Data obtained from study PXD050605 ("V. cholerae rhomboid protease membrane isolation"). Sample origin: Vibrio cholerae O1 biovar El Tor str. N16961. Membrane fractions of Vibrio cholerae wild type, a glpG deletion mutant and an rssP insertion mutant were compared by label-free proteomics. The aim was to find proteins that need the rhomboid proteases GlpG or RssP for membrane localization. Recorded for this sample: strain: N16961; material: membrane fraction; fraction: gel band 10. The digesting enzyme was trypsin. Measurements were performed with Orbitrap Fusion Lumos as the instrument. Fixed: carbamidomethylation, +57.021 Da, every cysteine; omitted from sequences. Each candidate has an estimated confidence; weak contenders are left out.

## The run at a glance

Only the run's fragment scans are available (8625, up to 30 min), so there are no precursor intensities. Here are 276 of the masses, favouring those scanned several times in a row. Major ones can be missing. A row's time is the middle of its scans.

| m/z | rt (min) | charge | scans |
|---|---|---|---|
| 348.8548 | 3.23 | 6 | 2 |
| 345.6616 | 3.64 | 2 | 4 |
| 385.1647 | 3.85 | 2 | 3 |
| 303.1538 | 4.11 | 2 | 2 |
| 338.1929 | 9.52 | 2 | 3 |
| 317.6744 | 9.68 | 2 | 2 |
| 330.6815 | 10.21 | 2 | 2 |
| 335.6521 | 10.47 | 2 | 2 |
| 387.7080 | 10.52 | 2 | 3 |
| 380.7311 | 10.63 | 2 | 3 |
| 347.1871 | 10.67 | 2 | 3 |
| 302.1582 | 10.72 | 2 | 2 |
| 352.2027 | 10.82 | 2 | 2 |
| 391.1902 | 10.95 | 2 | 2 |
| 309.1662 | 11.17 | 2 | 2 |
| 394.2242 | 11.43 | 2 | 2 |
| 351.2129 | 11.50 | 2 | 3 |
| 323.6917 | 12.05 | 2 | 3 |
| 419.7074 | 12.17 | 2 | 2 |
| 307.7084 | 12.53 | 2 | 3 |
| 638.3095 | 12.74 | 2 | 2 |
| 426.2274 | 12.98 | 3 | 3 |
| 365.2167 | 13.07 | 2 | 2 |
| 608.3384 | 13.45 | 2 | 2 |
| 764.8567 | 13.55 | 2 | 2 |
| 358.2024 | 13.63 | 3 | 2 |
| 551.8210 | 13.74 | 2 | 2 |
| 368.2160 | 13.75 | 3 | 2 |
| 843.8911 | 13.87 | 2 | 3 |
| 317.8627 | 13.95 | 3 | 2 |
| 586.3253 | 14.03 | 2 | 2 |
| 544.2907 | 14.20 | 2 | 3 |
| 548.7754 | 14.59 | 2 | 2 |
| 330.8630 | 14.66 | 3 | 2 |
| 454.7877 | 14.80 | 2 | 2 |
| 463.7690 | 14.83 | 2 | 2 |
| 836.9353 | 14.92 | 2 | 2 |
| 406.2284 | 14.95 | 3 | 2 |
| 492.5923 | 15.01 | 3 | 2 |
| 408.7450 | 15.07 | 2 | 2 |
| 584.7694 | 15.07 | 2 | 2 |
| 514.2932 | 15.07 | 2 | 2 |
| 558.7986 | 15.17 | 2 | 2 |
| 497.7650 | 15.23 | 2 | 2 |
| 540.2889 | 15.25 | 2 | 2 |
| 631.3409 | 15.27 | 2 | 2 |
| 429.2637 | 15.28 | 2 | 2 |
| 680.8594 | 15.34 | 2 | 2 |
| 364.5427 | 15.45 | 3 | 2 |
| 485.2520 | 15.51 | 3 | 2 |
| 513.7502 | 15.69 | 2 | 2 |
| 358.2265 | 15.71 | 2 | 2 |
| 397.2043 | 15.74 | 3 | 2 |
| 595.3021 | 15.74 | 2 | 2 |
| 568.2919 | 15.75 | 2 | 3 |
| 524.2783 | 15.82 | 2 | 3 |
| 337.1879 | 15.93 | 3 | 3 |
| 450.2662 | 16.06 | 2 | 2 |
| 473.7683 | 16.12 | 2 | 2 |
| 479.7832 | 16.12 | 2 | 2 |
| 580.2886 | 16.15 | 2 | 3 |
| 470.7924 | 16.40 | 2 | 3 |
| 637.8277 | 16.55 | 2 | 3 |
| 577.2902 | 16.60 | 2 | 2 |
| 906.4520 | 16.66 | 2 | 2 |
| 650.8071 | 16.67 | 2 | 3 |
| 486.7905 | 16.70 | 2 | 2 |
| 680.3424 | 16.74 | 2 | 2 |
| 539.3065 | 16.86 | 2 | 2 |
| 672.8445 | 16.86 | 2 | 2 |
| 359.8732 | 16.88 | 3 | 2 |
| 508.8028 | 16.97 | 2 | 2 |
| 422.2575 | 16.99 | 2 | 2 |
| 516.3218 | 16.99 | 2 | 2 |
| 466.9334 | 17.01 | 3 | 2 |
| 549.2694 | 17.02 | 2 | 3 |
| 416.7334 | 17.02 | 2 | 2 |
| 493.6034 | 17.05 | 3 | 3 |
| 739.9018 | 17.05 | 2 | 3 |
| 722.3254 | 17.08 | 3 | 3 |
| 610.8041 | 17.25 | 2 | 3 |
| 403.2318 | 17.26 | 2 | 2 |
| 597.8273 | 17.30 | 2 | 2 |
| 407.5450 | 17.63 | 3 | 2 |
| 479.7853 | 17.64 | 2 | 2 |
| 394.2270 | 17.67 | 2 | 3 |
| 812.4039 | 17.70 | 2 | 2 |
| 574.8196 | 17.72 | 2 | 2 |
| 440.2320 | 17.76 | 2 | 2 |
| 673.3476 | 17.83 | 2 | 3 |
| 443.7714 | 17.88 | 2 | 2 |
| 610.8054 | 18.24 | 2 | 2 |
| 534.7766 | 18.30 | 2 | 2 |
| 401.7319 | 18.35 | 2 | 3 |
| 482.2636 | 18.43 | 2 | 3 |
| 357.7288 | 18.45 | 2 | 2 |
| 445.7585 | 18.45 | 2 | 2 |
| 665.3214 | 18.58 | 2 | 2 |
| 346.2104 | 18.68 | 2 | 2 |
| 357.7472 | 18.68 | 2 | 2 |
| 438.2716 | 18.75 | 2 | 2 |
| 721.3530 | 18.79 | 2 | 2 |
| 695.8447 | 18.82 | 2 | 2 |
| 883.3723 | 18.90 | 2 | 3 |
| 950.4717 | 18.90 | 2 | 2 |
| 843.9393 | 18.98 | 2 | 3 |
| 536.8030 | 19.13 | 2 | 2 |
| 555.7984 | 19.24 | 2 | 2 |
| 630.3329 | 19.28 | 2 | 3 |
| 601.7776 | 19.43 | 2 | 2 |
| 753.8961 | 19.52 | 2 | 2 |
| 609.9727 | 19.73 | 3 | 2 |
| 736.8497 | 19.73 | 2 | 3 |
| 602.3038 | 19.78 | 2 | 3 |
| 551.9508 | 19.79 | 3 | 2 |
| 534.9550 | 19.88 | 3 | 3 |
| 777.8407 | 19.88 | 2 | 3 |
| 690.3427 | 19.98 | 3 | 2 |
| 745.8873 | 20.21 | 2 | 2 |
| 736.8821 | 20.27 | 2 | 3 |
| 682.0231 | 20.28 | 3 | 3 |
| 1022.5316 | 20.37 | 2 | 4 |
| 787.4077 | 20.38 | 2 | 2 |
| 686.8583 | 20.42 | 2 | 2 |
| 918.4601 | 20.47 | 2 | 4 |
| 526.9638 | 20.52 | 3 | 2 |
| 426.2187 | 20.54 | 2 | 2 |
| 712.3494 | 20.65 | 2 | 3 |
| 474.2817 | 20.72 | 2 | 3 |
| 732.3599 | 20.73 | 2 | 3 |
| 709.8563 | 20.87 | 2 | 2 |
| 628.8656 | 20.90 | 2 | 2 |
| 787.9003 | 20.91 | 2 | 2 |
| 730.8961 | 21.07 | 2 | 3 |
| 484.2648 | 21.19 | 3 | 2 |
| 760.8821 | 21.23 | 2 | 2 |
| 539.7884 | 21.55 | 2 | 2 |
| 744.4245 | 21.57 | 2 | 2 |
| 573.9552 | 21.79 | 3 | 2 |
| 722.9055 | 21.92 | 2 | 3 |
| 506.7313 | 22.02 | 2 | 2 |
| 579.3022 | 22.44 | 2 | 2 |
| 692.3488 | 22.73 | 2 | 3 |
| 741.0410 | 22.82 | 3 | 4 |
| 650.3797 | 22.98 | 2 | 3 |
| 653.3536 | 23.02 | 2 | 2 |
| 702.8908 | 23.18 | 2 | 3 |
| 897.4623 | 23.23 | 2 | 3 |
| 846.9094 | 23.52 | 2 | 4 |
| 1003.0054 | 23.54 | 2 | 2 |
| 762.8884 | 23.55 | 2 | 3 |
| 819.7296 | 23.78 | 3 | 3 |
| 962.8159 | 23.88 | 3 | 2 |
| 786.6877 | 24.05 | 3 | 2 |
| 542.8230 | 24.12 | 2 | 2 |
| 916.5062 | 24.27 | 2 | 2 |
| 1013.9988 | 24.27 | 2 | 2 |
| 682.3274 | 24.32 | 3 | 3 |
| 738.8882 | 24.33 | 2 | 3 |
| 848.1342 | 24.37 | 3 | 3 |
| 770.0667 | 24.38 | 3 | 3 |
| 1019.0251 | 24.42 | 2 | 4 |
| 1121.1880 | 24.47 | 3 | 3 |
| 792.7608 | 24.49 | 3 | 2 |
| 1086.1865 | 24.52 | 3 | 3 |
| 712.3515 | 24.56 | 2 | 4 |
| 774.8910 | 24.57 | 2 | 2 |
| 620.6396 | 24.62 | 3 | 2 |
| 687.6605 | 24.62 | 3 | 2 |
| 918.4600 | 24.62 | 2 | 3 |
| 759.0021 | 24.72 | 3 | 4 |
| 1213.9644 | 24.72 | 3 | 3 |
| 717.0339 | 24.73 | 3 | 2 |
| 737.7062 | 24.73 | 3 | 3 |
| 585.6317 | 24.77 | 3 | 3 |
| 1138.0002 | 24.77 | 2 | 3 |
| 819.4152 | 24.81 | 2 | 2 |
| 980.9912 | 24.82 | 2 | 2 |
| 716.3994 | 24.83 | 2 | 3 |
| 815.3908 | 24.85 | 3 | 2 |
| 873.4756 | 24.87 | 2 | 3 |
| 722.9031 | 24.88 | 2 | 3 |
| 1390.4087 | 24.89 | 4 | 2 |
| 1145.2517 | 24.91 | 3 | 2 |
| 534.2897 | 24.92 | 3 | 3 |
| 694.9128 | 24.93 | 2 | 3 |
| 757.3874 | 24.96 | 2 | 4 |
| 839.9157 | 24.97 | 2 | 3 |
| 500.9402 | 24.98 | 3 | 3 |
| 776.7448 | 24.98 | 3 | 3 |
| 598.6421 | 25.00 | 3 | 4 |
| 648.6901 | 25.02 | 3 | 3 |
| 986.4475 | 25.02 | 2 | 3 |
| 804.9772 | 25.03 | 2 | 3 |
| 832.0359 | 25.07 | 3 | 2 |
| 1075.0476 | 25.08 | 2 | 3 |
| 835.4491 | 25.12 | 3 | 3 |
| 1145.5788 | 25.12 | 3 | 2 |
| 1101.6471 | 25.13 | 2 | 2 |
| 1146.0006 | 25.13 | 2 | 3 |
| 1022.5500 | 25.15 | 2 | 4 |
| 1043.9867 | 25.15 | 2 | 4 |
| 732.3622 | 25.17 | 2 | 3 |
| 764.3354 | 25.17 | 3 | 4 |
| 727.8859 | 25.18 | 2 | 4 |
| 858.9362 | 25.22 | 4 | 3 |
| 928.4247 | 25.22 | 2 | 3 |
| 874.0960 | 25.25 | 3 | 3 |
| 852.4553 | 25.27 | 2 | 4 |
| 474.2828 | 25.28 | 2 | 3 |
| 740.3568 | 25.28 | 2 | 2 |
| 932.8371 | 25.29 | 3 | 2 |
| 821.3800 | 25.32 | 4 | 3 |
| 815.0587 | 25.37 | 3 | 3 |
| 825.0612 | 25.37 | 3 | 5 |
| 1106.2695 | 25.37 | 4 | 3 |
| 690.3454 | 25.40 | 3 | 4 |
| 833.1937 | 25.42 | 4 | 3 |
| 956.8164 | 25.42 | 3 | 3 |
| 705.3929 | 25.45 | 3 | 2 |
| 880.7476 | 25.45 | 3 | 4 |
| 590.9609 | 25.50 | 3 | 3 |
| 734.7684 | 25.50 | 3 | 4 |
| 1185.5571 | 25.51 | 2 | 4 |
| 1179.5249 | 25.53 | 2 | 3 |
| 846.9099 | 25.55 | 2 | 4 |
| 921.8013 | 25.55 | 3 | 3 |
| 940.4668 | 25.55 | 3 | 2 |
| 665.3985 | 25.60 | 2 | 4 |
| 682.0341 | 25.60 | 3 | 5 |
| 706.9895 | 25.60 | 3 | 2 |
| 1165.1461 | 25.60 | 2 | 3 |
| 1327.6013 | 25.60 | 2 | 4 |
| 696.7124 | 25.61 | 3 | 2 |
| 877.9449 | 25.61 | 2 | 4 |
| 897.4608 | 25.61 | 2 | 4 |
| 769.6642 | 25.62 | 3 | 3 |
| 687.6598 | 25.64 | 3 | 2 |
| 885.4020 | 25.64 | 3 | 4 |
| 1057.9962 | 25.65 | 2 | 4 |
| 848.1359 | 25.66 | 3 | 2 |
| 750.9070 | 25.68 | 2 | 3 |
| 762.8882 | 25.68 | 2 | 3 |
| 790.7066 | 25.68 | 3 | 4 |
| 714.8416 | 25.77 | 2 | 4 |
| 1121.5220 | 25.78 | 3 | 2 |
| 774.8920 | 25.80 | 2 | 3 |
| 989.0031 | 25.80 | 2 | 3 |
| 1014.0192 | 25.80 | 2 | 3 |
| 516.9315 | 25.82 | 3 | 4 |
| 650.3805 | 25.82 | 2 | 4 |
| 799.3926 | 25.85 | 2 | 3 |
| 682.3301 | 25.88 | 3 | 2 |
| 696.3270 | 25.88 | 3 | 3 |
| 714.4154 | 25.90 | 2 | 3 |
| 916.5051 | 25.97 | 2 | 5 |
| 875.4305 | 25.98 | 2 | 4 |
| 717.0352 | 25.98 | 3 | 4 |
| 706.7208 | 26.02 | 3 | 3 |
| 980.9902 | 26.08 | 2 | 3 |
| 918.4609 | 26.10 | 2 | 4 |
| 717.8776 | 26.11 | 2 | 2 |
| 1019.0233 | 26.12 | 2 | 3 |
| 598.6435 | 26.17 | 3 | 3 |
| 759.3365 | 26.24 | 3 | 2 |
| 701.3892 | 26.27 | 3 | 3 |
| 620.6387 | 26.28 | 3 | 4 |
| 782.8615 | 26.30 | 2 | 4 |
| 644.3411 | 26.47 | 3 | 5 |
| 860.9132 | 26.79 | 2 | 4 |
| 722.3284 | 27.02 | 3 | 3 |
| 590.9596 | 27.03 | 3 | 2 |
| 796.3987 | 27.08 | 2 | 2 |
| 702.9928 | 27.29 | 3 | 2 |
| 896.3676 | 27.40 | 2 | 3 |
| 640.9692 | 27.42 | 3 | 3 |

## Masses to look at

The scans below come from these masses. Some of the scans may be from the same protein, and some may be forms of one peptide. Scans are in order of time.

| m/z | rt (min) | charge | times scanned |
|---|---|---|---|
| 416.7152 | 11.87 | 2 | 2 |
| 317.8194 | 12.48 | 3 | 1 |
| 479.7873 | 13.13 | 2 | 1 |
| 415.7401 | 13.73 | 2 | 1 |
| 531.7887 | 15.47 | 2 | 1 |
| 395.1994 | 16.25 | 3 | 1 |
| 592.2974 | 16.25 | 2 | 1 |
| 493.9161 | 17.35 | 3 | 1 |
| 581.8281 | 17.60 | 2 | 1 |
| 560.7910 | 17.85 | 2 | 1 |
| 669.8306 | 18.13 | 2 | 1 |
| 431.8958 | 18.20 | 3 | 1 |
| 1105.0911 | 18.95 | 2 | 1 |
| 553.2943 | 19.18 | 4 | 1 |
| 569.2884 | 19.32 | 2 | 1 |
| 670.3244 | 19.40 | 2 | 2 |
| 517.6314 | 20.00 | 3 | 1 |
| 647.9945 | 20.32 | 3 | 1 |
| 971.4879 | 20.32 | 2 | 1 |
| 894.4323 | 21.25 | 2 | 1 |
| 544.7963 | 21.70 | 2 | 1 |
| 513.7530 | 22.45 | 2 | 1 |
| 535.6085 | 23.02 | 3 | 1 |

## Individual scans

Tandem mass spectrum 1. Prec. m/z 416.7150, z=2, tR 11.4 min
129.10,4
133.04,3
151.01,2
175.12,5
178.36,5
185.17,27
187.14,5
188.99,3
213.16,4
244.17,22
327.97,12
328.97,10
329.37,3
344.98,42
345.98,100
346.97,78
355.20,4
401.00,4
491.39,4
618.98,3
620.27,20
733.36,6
Proposed peptides: {"VICSEPK": "95%"}
Peak assignments: y2 at 244.17, y5 at 620.27, y6 at 733.36, b2 at 213.16, y1-H2O at 129.10, y3-H2O at 355.20, a2 at 185.17, C(cam) immonium at 133.04

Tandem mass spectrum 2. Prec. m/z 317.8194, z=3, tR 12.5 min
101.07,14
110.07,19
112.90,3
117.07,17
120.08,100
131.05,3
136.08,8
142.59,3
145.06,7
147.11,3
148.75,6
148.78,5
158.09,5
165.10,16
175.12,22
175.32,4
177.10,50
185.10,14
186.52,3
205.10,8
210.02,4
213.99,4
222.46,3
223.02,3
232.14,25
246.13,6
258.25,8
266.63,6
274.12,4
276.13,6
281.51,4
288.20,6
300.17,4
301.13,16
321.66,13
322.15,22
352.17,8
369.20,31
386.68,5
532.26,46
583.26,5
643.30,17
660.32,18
Proposed peptides: {"SGFQYHGR": "99%"}
Peak assignments: y1 at 175.12, y2 at 232.14, y3 at 369.20, y3^2+ at 185.10, y4 at 532.26, y4^2+ at 266.63, y5 at 660.32, b2 at 145.06, y1-NH3 at 158.09, y3-NH3 at 352.17, y5-NH3 at 643.30, y5-NH3^2+ at 322.15, b3-H2O at 274.12, a2 at 117.07, int GF-CO at 177.10, int GF at 205.10, int FQ at 276.13, int YH at 301.13, Q immonium at 101.07, H immonium at 110.07, F immonium at 120.08, Y immonium at 136.08

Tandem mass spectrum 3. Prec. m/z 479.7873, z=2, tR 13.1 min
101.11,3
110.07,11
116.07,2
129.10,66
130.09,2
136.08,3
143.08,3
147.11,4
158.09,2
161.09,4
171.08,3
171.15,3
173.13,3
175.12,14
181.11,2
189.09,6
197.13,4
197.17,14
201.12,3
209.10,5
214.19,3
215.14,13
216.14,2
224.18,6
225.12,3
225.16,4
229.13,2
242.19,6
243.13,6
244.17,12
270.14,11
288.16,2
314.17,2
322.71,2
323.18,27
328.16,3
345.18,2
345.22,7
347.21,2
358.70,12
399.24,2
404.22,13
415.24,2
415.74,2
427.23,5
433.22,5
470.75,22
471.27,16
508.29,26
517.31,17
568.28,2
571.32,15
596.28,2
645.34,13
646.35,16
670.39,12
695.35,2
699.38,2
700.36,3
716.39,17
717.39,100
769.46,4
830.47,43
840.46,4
Proposed peptides: {"KIAELGATR": "99%"}
Peak assignments: y1 at 175.12, y3 at 347.21, y4 at 404.22, y5 at 517.31, y6 at 646.35, y7 at 717.39, y8 at 830.47, y8^2+ at 415.74, b2 at 242.19, y1-NH3 at 158.09, y7-H2O at 699.38, y7-NH3 at 700.36, b2-H2O at 224.18, b2-NH3 at 225.16, a1 at 101.11, a2 at 214.19, parent-NH3^2+ at 471.27
Further peaks fit a co-eluting peptide: ELAHYVAR (2+, m/z 479.76): b2 at 243.13, b3 at 314.17, y3 at 345.22, y4 at 508.29, y5 at 645.34, y6 at 716.39

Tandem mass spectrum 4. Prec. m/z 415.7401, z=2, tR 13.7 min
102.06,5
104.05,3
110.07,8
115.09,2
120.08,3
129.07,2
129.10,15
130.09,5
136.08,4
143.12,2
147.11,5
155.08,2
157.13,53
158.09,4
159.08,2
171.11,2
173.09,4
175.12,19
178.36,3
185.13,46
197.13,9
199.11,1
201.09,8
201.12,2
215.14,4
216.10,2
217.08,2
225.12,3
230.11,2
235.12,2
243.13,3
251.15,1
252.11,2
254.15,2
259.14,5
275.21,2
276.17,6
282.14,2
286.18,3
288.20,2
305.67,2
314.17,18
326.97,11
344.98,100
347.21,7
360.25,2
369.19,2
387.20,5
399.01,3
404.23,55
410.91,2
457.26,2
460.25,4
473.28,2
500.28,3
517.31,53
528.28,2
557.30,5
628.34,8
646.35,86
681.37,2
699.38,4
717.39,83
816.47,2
Compared with scan 3, the neutral mass is about 128.09 Da lighter. Recurring here: scan 3's y1, y3, y4, y5, y6 and y7.
Proposed peptides: {"IAELGATR": "99%"}
Peak assignments: y1 at 175.12, y2 at 276.17, y3 at 347.21, y4 at 404.23, y5 at 517.31, y6 at 646.35, y7 at 717.39, b2 at 185.13, b3 at 314.17, y1-NH3 at 158.09, y2-NH3 at 259.14, y4-NH3 at 387.20, y5-NH3 at 500.28, y6-H2O at 628.34, y7-H2O at 699.38, a2 at 157.13, a3 at 286.18, int GA at 129.07, int LG-CO at 143.12, int AT-H2O at 155.08, int LG at 171.11, int AT at 173.09, int AE at 201.09, int EL-CO at 215.14, int EL-H2O at 225.12, int GAT at 230.11, int EL at 243.13, E immonium at 102.06

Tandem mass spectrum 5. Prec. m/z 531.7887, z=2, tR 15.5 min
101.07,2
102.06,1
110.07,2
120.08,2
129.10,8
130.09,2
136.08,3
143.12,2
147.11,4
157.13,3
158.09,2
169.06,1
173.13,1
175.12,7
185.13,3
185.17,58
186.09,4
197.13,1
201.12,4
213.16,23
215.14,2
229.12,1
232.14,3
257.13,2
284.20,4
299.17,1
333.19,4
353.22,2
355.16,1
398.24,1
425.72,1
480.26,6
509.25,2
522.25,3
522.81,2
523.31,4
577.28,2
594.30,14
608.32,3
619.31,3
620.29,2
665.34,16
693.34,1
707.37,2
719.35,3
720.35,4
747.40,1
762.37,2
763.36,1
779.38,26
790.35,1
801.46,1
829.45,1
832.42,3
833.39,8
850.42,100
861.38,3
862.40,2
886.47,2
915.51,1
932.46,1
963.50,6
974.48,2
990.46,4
Proposed peptides: not identified

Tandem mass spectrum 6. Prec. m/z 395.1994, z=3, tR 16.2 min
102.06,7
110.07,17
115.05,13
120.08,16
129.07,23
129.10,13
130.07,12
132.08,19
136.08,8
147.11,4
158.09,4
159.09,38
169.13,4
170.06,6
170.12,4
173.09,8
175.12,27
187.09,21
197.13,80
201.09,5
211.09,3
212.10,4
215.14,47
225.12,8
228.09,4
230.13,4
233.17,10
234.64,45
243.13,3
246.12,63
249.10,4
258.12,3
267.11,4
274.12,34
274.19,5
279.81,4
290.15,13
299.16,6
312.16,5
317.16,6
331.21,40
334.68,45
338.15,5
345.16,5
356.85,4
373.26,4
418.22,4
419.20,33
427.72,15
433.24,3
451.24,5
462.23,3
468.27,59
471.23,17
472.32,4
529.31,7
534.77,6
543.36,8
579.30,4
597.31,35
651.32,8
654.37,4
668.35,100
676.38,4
Proposed peptides: {"EISWAEHGVR": "99%"}
Peak assignments: y1 at 175.12, y2 at 274.19, y3 at 331.21, y4 at 468.27, y4^2+ at 234.64, y5 at 597.31, y5^2+ at 299.16, y6 at 668.35, y6^2+ at 334.68, y7^2+ at 427.72, y8^2+ at 471.23, b2 at 243.13, y1-NH3 at 158.09, y4-NH3 at 451.24, y5-H2O at 579.30, y5-H2O^2+ at 290.15, y6-NH3 at 651.32, y7-NH3^2+ at 419.20, y8-H2O^2+ at 462.23, b2-H2O at 225.12, b3-H2O at 312.16, a1 at 102.06, a2 at 215.14, int AE-CO at 173.09, int AE at 201.09, int WA-CO at 230.13, int SW-CO at 246.12, int EH-H2O at 249.10, int WA at 258.12, int EH at 267.11, int SW at 274.12, int AEH at 338.15, int SWA at 345.16, H immonium at 110.07, W immonium at 159.09

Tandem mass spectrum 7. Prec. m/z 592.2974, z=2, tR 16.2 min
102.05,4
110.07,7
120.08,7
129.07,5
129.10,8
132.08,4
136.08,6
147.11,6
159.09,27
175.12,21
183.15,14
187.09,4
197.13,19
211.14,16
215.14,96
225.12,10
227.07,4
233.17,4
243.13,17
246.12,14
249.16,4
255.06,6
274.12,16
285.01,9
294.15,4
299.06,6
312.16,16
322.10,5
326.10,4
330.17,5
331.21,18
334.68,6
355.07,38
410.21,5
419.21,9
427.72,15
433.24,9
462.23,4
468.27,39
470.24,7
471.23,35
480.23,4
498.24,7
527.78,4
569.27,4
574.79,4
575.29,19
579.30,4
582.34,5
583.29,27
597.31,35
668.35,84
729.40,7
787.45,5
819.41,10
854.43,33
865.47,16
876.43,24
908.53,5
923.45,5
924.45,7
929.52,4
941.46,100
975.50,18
The same neutral mass as scan 6, at another charge and at about the same time. Shared peaks include scan 6's y1, y3, y4, y5, y6, y6^2+, y7^2+ and y8^2+.
Proposed peptides: {"EISWAEHGVR": "99%"}
Peak assignments: y1 at 175.12, y3 at 331.21, y4 at 468.27, y5 at 597.31, y6 at 668.35, y6^2+ at 334.68, y7 at 854.43, y7^2+ at 427.72, y8 at 941.46, y8^2+ at 471.23, y9^2+ at 527.78, b2 at 243.13, b3 at 330.17, y5-H2O at 579.30, y7-NH3^2+ at 419.21, y8-H2O at 923.45, y8-H2O^2+ at 462.23, b2-H2O at 225.12, b3-H2O at 312.16, b4-H2O at 498.24, b5-H2O at 569.27, a1 at 102.05, a2 at 215.14, parent-H2O^2+ at 583.29, int SW-CO at 246.12, int SW at 274.12, H immonium at 110.07, W immonium at 159.09

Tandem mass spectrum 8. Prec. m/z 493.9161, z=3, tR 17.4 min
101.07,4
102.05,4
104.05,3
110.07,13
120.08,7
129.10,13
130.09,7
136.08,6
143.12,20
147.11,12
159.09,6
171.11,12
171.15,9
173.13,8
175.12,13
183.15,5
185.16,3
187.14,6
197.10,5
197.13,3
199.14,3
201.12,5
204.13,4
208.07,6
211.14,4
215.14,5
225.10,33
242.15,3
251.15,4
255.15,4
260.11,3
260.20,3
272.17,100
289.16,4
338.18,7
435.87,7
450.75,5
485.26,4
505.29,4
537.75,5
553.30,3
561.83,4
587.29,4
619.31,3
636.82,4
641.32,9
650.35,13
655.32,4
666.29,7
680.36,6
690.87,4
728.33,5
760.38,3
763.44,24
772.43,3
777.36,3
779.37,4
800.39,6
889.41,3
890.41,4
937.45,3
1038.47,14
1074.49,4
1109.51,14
Proposed peptides: {"VAMQLHGIDAGDPR": "90%"}
Peak assignments: y1 at 175.12, y2 at 272.17, y8 at 800.39, y9 at 937.45, y12^2+ at 655.32, b2 at 171.11, b6 at 680.36, y2-NH3 at 255.15, a2 at 143.12, Q immonium at 101.07, M immonium at 104.05, H immonium at 110.07

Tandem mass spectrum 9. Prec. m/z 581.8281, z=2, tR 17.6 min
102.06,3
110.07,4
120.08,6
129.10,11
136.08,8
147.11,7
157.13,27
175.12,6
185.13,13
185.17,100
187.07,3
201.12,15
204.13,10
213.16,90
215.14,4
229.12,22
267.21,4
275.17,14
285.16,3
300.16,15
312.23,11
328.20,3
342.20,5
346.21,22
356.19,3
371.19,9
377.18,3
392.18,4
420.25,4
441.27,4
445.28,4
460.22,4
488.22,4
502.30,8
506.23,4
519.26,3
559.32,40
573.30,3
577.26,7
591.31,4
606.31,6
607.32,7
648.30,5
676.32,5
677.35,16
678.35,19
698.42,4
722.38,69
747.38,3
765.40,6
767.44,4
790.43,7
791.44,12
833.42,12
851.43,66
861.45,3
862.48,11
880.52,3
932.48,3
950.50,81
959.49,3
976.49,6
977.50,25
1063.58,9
Proposed peptides: {"VLVEYGGVAAGK": "99%"}
Peak assignments: y1 at 147.11, y2 at 204.13, y3 at 275.17, y4 at 346.21, y5 at 445.28, y6 at 502.30, y7 at 559.32, y8 at 722.38, y9 at 851.43, y10 at 950.50, y11 at 1063.58, b2 at 213.16, b3 at 312.23, b4 at 441.27, y1-H2O at 129.10, y4-H2O at 328.20, y9-H2O at 833.42, y10-H2O at 932.48, a2 at 185.17, int VE-CO at 201.12, int VE at 229.12, int GGVA at 285.16, int LVE at 342.20, int YGGV at 377.18, int VEY at 392.18, E immonium at 102.06, Y immonium at 136.08
Further peaks fit a co-eluting peptide: ALDALAADSSVK (2+, m/z 580.81): b2 at 185.13, b3 at 300.16, b4 at 371.19, y4 at 420.25, y6 at 606.31, y7 at 677.35, y8 at 790.43, y10 at 976.49

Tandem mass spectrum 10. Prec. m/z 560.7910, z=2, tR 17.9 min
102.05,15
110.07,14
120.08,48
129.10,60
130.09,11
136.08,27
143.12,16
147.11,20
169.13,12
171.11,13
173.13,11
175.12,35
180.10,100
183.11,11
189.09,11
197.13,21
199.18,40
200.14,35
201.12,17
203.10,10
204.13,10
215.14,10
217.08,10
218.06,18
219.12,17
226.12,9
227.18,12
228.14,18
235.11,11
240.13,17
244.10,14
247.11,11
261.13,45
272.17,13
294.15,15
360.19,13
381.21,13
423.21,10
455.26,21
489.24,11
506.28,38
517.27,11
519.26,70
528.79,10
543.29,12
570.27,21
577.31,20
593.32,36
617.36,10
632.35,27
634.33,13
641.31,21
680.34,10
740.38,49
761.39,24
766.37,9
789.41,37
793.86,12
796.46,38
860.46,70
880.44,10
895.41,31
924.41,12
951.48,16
Proposed peptides: {"LM(+15.99)VELPQM(+15.99)K": "99%"}
Peak assignments: y1 at 147.11, y2 at 294.15, y4 at 519.26, y5 at 632.35, y6 at 761.39, y7 at 860.46, b2 at 261.13, b3 at 360.19, b4 at 489.24, y1-H2O at 129.10, y1-NH3 at 130.09, y4-CH4SO at 455.26, y7-CH4SO at 796.46, b2-CH4SO at 197.13, parent-CH4SO^2+ at 528.79, E immonium at 102.05

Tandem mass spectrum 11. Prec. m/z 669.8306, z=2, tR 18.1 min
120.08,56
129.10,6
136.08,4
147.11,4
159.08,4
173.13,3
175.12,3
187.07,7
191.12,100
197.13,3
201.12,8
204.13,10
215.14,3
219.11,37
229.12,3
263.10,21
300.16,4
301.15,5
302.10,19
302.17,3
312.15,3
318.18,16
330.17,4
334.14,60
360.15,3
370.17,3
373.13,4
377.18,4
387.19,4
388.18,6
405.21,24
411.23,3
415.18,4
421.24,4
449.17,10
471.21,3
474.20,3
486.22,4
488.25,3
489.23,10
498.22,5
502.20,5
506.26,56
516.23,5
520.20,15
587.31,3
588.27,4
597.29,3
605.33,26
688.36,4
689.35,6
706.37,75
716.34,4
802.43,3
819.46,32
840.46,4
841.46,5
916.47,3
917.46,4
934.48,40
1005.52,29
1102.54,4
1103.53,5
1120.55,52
Proposed peptides: {"AFDADITVTSNGK": "99%"}
Peak assignments: y1 at 147.11, y2 at 204.13, y3 at 318.18, y5 at 506.26, y6 at 605.33, y7 at 706.37, y8 at 819.46, y9 at 934.48, y10 at 1005.52, y11 at 1120.55, b2 at 219.11, b3 at 334.14, b5 at 520.20, y1-H2O at 129.10, y3-NH3 at 301.15, y4-NH3 at 388.18, y5-H2O at 488.25, y5-NH3 at 489.23, y7-H2O at 688.36, y7-NH3 at 689.35, y8-NH3 at 802.43, y9-H2O at 916.47, y9-NH3 at 917.46, y11-H2O at 1102.54, y11-NH3 at 1103.53, b5-H2O at 502.20, a2 at 191.12, int DA-CO at 159.08, int TV-CO at 173.13, int DA at 187.07, int IT-H2O at 197.13, int TV at 201.12, int IT at 215.14, int DI at 229.12, int FD at 263.10, int ADI at 300.16, int DAD at 302.10, int TVT at 302.17, int DIT-H2O at 312.15, int DIT at 330.17, int TSNG at 360.15, int DADI at 415.18, int FDAD at 449.17, F immonium at 120.08

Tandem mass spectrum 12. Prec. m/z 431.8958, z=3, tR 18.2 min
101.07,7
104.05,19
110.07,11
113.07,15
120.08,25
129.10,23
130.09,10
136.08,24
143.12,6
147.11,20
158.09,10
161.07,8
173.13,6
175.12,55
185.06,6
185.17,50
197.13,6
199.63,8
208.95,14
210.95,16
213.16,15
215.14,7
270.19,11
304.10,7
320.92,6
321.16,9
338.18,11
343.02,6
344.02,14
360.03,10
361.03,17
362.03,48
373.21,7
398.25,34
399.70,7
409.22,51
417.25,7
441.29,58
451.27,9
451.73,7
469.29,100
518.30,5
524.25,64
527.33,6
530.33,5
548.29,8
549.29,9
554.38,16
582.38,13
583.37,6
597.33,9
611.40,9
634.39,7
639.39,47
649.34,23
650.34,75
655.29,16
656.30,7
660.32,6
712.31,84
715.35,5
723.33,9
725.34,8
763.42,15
Proposed peptides: {"RLQALGMDAYR": "99%"}
Peak assignments: y1 at 175.12, y2 at 338.18, y3 at 409.22, y4 at 524.25, y5 at 655.29, y6 at 712.31, b2 at 270.19, b3 at 398.25, b3^2+ at 199.63, b4 at 469.29, b5 at 582.38, b6 at 639.39, y1-NH3 at 158.09, y2-NH3 at 321.16, a4 at 441.29, a5 at 554.38, a6 at 611.40, int GMD at 304.10, Q immonium at 101.07, M immonium at 104.05, Y immonium at 136.08

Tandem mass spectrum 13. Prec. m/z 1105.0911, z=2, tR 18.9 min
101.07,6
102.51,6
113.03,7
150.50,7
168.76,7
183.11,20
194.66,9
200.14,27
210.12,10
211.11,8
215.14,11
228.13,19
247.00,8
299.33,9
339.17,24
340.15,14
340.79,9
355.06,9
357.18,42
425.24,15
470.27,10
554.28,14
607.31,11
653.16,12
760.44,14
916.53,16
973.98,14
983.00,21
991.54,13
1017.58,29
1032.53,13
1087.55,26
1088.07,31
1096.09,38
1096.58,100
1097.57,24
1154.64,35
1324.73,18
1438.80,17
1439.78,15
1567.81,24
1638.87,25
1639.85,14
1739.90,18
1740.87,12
Proposed peptides: {"QVEITAENGLHTRPAAQFVK": "99%"}
Peak assignments: y7 at 760.44, y8 at 916.53, y9 at 1017.58, y10 at 1154.64, y12 at 1324.73, y13 at 1438.80, y14 at 1567.81, y15 at 1638.87, y16 at 1739.90, y18^2+ at 991.54, b2 at 228.13, b3 at 357.18, b4 at 470.27, y18-NH3^2+ at 983.00, b2-H2O at 210.12, b2-NH3 at 211.11, b3-H2O at 339.17, b3-NH3 at 340.15, b5-NH3 at 554.28, b18-NH3^2+ at 973.98, a1 at 101.07, a2 at 200.14, parent-H2O^2+ at 1096.09, parent-NH3^2+ at 1096.58

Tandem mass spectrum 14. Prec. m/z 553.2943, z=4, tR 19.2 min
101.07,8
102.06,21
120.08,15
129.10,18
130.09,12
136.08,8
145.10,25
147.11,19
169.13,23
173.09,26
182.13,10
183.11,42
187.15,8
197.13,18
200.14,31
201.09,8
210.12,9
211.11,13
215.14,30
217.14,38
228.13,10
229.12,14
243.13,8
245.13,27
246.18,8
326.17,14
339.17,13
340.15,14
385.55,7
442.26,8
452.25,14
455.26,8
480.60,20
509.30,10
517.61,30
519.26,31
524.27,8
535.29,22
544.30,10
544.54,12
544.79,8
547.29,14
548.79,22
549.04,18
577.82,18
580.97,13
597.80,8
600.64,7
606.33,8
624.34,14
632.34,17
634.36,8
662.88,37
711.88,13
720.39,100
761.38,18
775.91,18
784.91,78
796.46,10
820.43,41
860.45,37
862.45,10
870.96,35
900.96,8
Proposed peptides: {"QVEITAEN(+0.98)GLHTRPAAQFVK": "99%"}
Peak assignments: y1 at 147.11, y2 at 246.18, y3^2+ at 197.13, y9^2+ at 509.30, y10^2+ at 577.82, y10^3+ at 385.55, y11^2+ at 634.36, y12^2+ at 662.88, y12^3+ at 442.26, y13^2+ at 720.39, y13^3+ at 480.60, y14^2+ at 784.91, y15^2+ at 820.43, y15^3+ at 547.29, y16^2+ at 870.96, y16^3+ at 580.97, b2 at 228.13, y1-H2O at 129.10, y1-NH3 at 130.09, y13-NH3^2+ at 711.88, y14-H2O^2+ at 775.91, y16-NH3^2+ at 862.45, b2-H2O at 210.12, b2-NH3 at 211.11, b3-H2O at 339.17, b3-NH3 at 340.15, b4-H2O at 452.25, b6-H2O at 624.34, b17-NH3^2+ at 900.96, a1 at 101.07, a2 at 200.14, parent-H2O^4+ at 548.79, parent-NH3^4+ at 549.04, int TA-CO at 145.10, int TA at 173.09, int IT-CO at 187.15, int AE at 201.09, int IT at 215.14, int VE at 229.12, int EI at 243.13, E immonium at 102.06, F immonium at 120.08

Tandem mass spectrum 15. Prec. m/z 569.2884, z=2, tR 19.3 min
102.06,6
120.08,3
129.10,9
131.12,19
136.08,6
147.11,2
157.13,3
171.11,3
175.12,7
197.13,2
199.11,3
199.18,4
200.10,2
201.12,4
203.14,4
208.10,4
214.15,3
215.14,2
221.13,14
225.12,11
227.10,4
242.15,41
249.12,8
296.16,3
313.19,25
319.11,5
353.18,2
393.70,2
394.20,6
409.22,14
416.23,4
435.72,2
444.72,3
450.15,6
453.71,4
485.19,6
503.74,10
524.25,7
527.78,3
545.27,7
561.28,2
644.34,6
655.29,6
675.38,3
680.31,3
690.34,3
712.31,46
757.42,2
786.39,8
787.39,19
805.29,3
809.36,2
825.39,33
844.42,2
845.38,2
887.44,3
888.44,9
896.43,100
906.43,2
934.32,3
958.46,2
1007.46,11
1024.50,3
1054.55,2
Compared with scan 12, this peptide measures about 156.10 Da lighter. Shared peaks include scan 12's y1, y3, y4, y5 and y6. Moved by the same mass: that scan's b3 to 242.15 (b2 here), b4 to 313.19 (b3 here).
Proposed peptides: {"LQALGMDAYR": "99%"}
Peak assignments: y1 at 175.12, y3 at 409.22, y4 at 524.25, y5 at 655.29, y6 at 712.31, y7 at 825.39, y8 at 896.43, y9 at 1024.50, b2 at 242.15, b3 at 313.19, y9-NH3 at 1007.46, y9-H2O^2+ at 503.74, b2-NH3 at 225.12, b3-NH3 at 296.16, a2 at 214.15, int LG at 171.11, int QA at 200.10, Y immonium at 136.08

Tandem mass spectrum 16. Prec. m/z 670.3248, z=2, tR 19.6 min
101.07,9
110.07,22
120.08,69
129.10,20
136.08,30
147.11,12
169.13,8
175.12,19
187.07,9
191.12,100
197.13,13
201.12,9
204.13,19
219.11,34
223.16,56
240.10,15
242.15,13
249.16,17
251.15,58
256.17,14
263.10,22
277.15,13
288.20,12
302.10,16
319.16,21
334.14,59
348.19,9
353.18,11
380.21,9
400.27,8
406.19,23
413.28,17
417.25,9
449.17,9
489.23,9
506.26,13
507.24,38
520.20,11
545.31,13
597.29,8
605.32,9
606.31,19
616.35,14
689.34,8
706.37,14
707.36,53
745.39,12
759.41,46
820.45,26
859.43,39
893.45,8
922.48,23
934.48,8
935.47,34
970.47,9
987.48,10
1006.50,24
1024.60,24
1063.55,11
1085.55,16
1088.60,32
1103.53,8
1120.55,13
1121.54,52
Compared with scan 11, the neutral mass is about 0.99 Da heavier. The peaks in common include that scan's b2, b3, b5, y1 and y2. Shifted by that mass: scan 11's y3 to 319.16, y5 to 507.24, y6 to 606.31, y7 to 707.36, y8 to 820.45.
Proposed peptides: {"AFDADITVTSN(+0.98)GK": "99%"}
Peak assignments: y1 at 147.11, y2 at 204.13, y3 at 319.16, y4 at 406.19, y5 at 507.24, y6 at 606.31, y7 at 707.36, y8 at 820.45, y9 at 935.47, y10 at 1006.50, y11 at 1121.54, b2 at 219.11, b3 at 334.14, b5 at 520.20, y1-H2O at 129.10, y5-H2O at 489.23, y7-H2O at 689.34, y11-H2O at 1103.53, a2 at 191.12, int DA at 187.07, int TV at 201.12, int FD at 263.10, int DAD at 302.10, int FDAD at 449.17, F immonium at 120.08

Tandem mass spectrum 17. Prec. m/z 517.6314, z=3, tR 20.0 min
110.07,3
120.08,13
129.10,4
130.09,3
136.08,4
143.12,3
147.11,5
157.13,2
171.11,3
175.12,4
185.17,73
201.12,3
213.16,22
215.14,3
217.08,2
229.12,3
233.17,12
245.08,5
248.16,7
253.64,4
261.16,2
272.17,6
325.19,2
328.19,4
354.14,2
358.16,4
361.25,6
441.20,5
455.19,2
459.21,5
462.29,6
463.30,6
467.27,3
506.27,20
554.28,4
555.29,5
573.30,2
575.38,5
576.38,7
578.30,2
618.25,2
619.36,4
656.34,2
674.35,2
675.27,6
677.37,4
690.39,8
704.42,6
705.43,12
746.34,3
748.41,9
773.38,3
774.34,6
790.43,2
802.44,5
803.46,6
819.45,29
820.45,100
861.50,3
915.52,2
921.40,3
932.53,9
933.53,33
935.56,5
Proposed peptides: {"ALHQQVAIALPAYR": "99%"}
Peak assignments: y1 at 175.12, y4 at 506.27, y4^2+ at 253.64, y5 at 619.36, y6 at 690.39, b5 at 578.30, b6 at 677.37, b7 at 748.41, b8 at 861.50, b9 at 932.53, a2 at 157.13, H immonium at 110.07, Y immonium at 136.08

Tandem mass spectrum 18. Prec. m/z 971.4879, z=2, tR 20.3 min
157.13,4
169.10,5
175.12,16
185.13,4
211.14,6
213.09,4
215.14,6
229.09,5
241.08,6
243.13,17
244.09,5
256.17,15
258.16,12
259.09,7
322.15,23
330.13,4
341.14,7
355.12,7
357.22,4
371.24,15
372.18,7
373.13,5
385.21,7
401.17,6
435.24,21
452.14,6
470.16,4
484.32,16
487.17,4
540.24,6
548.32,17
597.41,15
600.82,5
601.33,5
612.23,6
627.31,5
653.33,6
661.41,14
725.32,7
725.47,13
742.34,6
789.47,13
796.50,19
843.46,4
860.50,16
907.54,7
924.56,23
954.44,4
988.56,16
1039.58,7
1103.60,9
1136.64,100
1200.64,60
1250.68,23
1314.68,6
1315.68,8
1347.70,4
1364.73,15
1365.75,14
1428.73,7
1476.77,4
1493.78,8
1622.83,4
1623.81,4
Proposed peptides: {"AAIEENNPDQAQLLIM(+15.99)R": "99%"}
Peak assignments: y1 at 175.12, y2 at 322.15, y3 at 435.24, y4 at 548.32, y5 at 661.41, y6 at 789.47, y7 at 860.50, y8 at 988.56, y9 at 1103.60, y10 at 1200.64, y10^2+ at 600.82, y11 at 1314.68, y12 at 1428.73, b3 at 256.17, b4 at 385.21, b7 at 742.34, y2-CH4SO at 258.16, y3-CH4SO at 371.24, y4-CH4SO at 484.32, y5-CH4SO at 597.41, y6-CH4SO at 725.47, y7-CH4SO at 796.50, y8-CH4SO at 924.56, y9-CH4SO at 1039.58, y10-CH4SO at 1136.64, y11-CH4SO at 1250.68, y12-CH4SO at 1364.73, y13-CH4SO at 1493.78, b7-NH3 at 725.32, int PDQ at 341.14, int EEN-H2O at 355.12, int IEE at 372.18, int EEN at 373.13, int PDQAQ at 540.24, y10^2+ 13C at 601.33, y11 13C at 1315.68

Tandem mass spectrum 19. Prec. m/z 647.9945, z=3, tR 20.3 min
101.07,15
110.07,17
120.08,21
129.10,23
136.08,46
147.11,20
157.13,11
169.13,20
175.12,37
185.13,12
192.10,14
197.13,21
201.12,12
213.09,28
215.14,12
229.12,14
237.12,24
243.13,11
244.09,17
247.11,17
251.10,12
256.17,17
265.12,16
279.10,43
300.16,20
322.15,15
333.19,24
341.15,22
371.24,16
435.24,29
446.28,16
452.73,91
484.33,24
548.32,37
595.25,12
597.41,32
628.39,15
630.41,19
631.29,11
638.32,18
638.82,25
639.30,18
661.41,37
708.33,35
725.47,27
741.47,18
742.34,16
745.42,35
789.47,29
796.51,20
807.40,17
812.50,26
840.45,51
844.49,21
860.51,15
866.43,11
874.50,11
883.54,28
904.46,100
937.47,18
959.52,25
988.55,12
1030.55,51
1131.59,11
Same neutral mass as scan 18, at another charge and at about the same time. Recurring here: that scan's b7, y1, y2, y3, y4, y5, y6 and y7.
Proposed peptides: {"AAIEENNPDQAQLLIM(+15.99)R": "99%"}
Peak assignments: y1 at 175.12, y2 at 322.15, y3 at 435.24, y4 at 548.32, y5 at 661.41, y6 at 789.47, y7 at 860.51, b3 at 256.17, b7 at 742.34, y3-CH4SO at 371.24, y4-CH4SO at 484.33, y5-CH4SO at 597.41, y6-CH4SO at 725.47, y7-CH4SO at 796.51, Q immonium at 101.07
Further peaks fit a co-eluting peptide: YDIPVIM(+15.99)DSAR (2+, m/z 648.32): b2 at 279.10, y3 at 333.19, y5 at 595.25, y6 at 708.33, y7 at 807.40, y8 at 904.46

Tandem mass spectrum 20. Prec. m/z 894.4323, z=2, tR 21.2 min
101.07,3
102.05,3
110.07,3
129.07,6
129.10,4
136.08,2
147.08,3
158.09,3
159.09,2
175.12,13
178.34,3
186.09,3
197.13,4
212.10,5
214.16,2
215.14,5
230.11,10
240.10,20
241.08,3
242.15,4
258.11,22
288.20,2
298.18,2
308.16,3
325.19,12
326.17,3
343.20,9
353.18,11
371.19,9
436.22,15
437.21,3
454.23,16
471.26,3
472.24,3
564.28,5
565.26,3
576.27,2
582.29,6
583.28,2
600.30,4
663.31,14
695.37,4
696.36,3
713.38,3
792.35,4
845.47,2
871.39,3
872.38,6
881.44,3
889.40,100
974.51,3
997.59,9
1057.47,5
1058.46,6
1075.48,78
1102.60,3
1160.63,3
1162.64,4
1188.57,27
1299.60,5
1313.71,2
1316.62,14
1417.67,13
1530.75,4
Proposed peptides: {"EQLTQIWPESSNAER": "99%"}
Peak assignments: y1 at 175.12, y5 at 576.27, y6 at 663.31, y7 at 792.35, y8 at 889.40, y9 at 1075.48, y10 at 1188.57, y11 at 1316.62, y12 at 1417.67, y13 at 1530.75, b2 at 258.11, b3 at 371.19, b4 at 472.24, b5 at 600.30, b6 at 713.38, y1-NH3 at 158.09, y8-H2O at 871.39, y8-NH3 at 872.38, y9-H2O at 1057.47, y9-NH3 at 1058.46, b2-H2O at 240.10, b2-NH3 at 241.08, b3-H2O at 353.18, b4-H2O at 454.23, b5-H2O at 582.29, b6-H2O at 695.37, b7-H2O at 881.44, a1 at 102.05, a2 at 230.11, a3 at 343.20, int NA at 186.09, int LT-H2O at 197.13, int QL-CO at 214.16, int LT at 215.14, int QL at 242.15, int QLTQ at 471.26, Q immonium at 101.07, W immonium at 159.09

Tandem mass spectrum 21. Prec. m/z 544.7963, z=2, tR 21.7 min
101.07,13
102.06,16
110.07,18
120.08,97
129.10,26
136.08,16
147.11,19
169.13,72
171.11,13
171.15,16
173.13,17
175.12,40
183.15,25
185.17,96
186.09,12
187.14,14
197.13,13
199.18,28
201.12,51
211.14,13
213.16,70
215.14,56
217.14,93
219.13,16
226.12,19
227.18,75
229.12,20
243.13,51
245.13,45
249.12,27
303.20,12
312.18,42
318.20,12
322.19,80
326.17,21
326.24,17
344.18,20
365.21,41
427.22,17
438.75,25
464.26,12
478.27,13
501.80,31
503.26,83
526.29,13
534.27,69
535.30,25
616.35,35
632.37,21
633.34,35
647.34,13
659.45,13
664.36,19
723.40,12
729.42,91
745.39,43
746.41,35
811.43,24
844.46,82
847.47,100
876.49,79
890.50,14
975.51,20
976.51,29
Proposed peptides: {"LMVELPQMK": "99%"}
Peak assignments: y1 at 147.11, y4 at 503.26, y5 at 616.35, y6 at 745.39, y7 at 844.46, b2 at 245.13, y1-H2O at 129.10, a2 at 217.14, Q immonium at 101.07, E immonium at 102.06

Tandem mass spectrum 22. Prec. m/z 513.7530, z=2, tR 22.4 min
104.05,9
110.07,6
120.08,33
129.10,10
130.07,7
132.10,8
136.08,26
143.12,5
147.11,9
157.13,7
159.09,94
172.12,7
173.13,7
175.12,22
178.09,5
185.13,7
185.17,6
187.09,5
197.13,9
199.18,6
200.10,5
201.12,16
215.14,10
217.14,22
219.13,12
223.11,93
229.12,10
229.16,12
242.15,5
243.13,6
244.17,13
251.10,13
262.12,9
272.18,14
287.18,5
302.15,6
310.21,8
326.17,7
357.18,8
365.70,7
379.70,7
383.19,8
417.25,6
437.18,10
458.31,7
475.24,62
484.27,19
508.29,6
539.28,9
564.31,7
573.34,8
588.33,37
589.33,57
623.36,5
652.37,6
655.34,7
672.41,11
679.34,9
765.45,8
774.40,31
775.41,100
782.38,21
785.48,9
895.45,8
Proposed peptides: {"MLEFDFPK": "90%"}
Peak assignments: y1 at 147.11, y2 at 244.17, y6 at 782.38, y7 at 895.45, y1-H2O at 129.10, a2 at 217.14, M immonium at 104.05, F immonium at 120.08
Further peaks fit a co-eluting peptide: SYWLGGWR (2+, m/z 512.75): y1 at 175.12, b2 at 251.10, b3 at 437.18, y4 at 475.24, y5 at 588.33, y6 at 774.40

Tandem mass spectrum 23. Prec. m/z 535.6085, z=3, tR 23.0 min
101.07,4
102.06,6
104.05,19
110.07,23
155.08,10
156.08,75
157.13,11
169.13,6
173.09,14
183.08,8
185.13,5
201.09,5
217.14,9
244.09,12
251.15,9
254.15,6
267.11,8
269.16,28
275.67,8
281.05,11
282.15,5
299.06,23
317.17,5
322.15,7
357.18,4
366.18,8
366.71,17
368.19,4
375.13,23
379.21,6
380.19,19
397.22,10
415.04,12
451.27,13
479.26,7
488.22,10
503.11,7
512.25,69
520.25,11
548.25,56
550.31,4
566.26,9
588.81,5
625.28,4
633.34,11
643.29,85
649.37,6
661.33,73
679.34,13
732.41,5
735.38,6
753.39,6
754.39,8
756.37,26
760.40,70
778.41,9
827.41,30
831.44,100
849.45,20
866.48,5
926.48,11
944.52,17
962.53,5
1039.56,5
Proposed peptides: {"EAVEHLVALMDQLH": "99%"}
Peak assignments: y1 at 156.08, y2 at 269.16, y3 at 397.22, y4 at 512.25, y5 at 643.29, y5^2+ at 322.15, y6 at 756.37, y7 at 827.41, y8 at 926.48, y9 at 1039.56, y10^2+ at 588.81, b2 at 201.09, b5 at 566.26, b6 at 679.34, b7 at 778.41, b8 at 849.45, b9 at 962.53, y2-H2O at 251.15, y3-H2O at 379.21, y3-NH3 at 380.19, y5-H2O at 625.28, b2-H2O at 183.08, b3-H2O at 282.15, b5-H2O at 548.25, b6-H2O at 661.33, b7-H2O at 760.40, b8-H2O at 831.44, b9-H2O at 944.52, a1 at 102.06, a2 at 173.09, int AL-CO at 157.13, int AL at 185.13, int DQ at 244.09, int EH at 267.11, int DQL at 357.18, int VEH at 366.18, int MDQ at 375.13, int VEHL at 479.26, int LMDQ at 488.22, Q immonium at 101.07, M immonium at 104.05, H immonium at 110.07

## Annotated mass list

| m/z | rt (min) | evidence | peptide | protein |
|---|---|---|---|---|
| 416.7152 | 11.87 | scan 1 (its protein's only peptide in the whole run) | VICSEPK | rpmJ (rests on one peptide) |
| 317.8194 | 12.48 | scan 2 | SGFQYHGR | rplR |
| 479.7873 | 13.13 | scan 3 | KIAELGATR | rplR |
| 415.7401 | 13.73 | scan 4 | IAELGATR | rplR |
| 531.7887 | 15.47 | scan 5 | unknown | - |
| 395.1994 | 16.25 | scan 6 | EISWAEHGVR | lpoA |
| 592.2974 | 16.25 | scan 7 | EISWAEHGVR | lpoA |
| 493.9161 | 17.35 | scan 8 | VAMQLHGIDAGDPR | N-acetylneuraminate lyase, putative (Q9KR67) |
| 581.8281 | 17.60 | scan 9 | VLVEYGGVAAGK | N-acetylneuraminate lyase, putative (Q9KR67) |
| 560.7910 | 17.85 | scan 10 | LM(+15.99)VELPQM(+15.99)K | lpoA |
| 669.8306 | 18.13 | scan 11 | AFDADITVTSNGK | ptsH |
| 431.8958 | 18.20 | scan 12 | RLQALGMDAYR | lpoA |
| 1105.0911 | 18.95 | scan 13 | QVEITAENGLHTRPAAQFVK | ptsH |
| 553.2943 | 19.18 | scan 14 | QVEITAEN(+0.98)GLHTRPAAQFVK | ptsH |
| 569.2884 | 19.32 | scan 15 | LQALGMDAYR | lpoA |
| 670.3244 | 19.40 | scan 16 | AFDADITVTSN(+0.98)GK | ptsH |
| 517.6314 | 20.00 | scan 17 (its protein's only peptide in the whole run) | ALHQQVAIALPAYR | glgA (rests on one peptide) |
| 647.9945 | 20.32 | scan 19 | AAIEENNPDQAQLLIM(+15.99)R | lpoA |
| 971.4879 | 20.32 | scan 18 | AAIEENNPDQAQLLIM(+15.99)R | lpoA |
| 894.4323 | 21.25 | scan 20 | EQLTQIWPESSNAER | lpoA |
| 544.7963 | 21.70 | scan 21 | LMVELPQMK | lpoA |
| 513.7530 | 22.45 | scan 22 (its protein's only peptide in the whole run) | MLEFDFPK | VC_1624 (rests on one peptide) |
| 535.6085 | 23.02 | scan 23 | EAVEHLVALMDQLH | ptsH |

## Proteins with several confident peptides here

- Scans 2, 3 and 4: 3 peptides of Large ribosomal subunit protein uL18 (rplR, Q9KP00). These scans cover residues 17-25 and 95-102 of its 117 residues.
- Scans 6, 7, 10, 12, 15, 18, 19, 20 and 21: 6 peptides of Penicillin-binding protein activator LpoA (lpoA, Q9KUE0). These scans cover residues 72-88, 535-569 and 594-603 of its 603 residues.
- Scans 8 and 9: 2 peptides of N-acetylneuraminate lyase, putative (VC_1776, Q9KR67). These scans cover residues 247-272 of its 298 residues.
- Scans 11, 13, 14, 16 and 23: 3 peptides of Phosphocarrier protein HPr (ptsH, Q9KTD6). These scans cover residues 5-24, 28-40 and 72-85 of its 85 residues.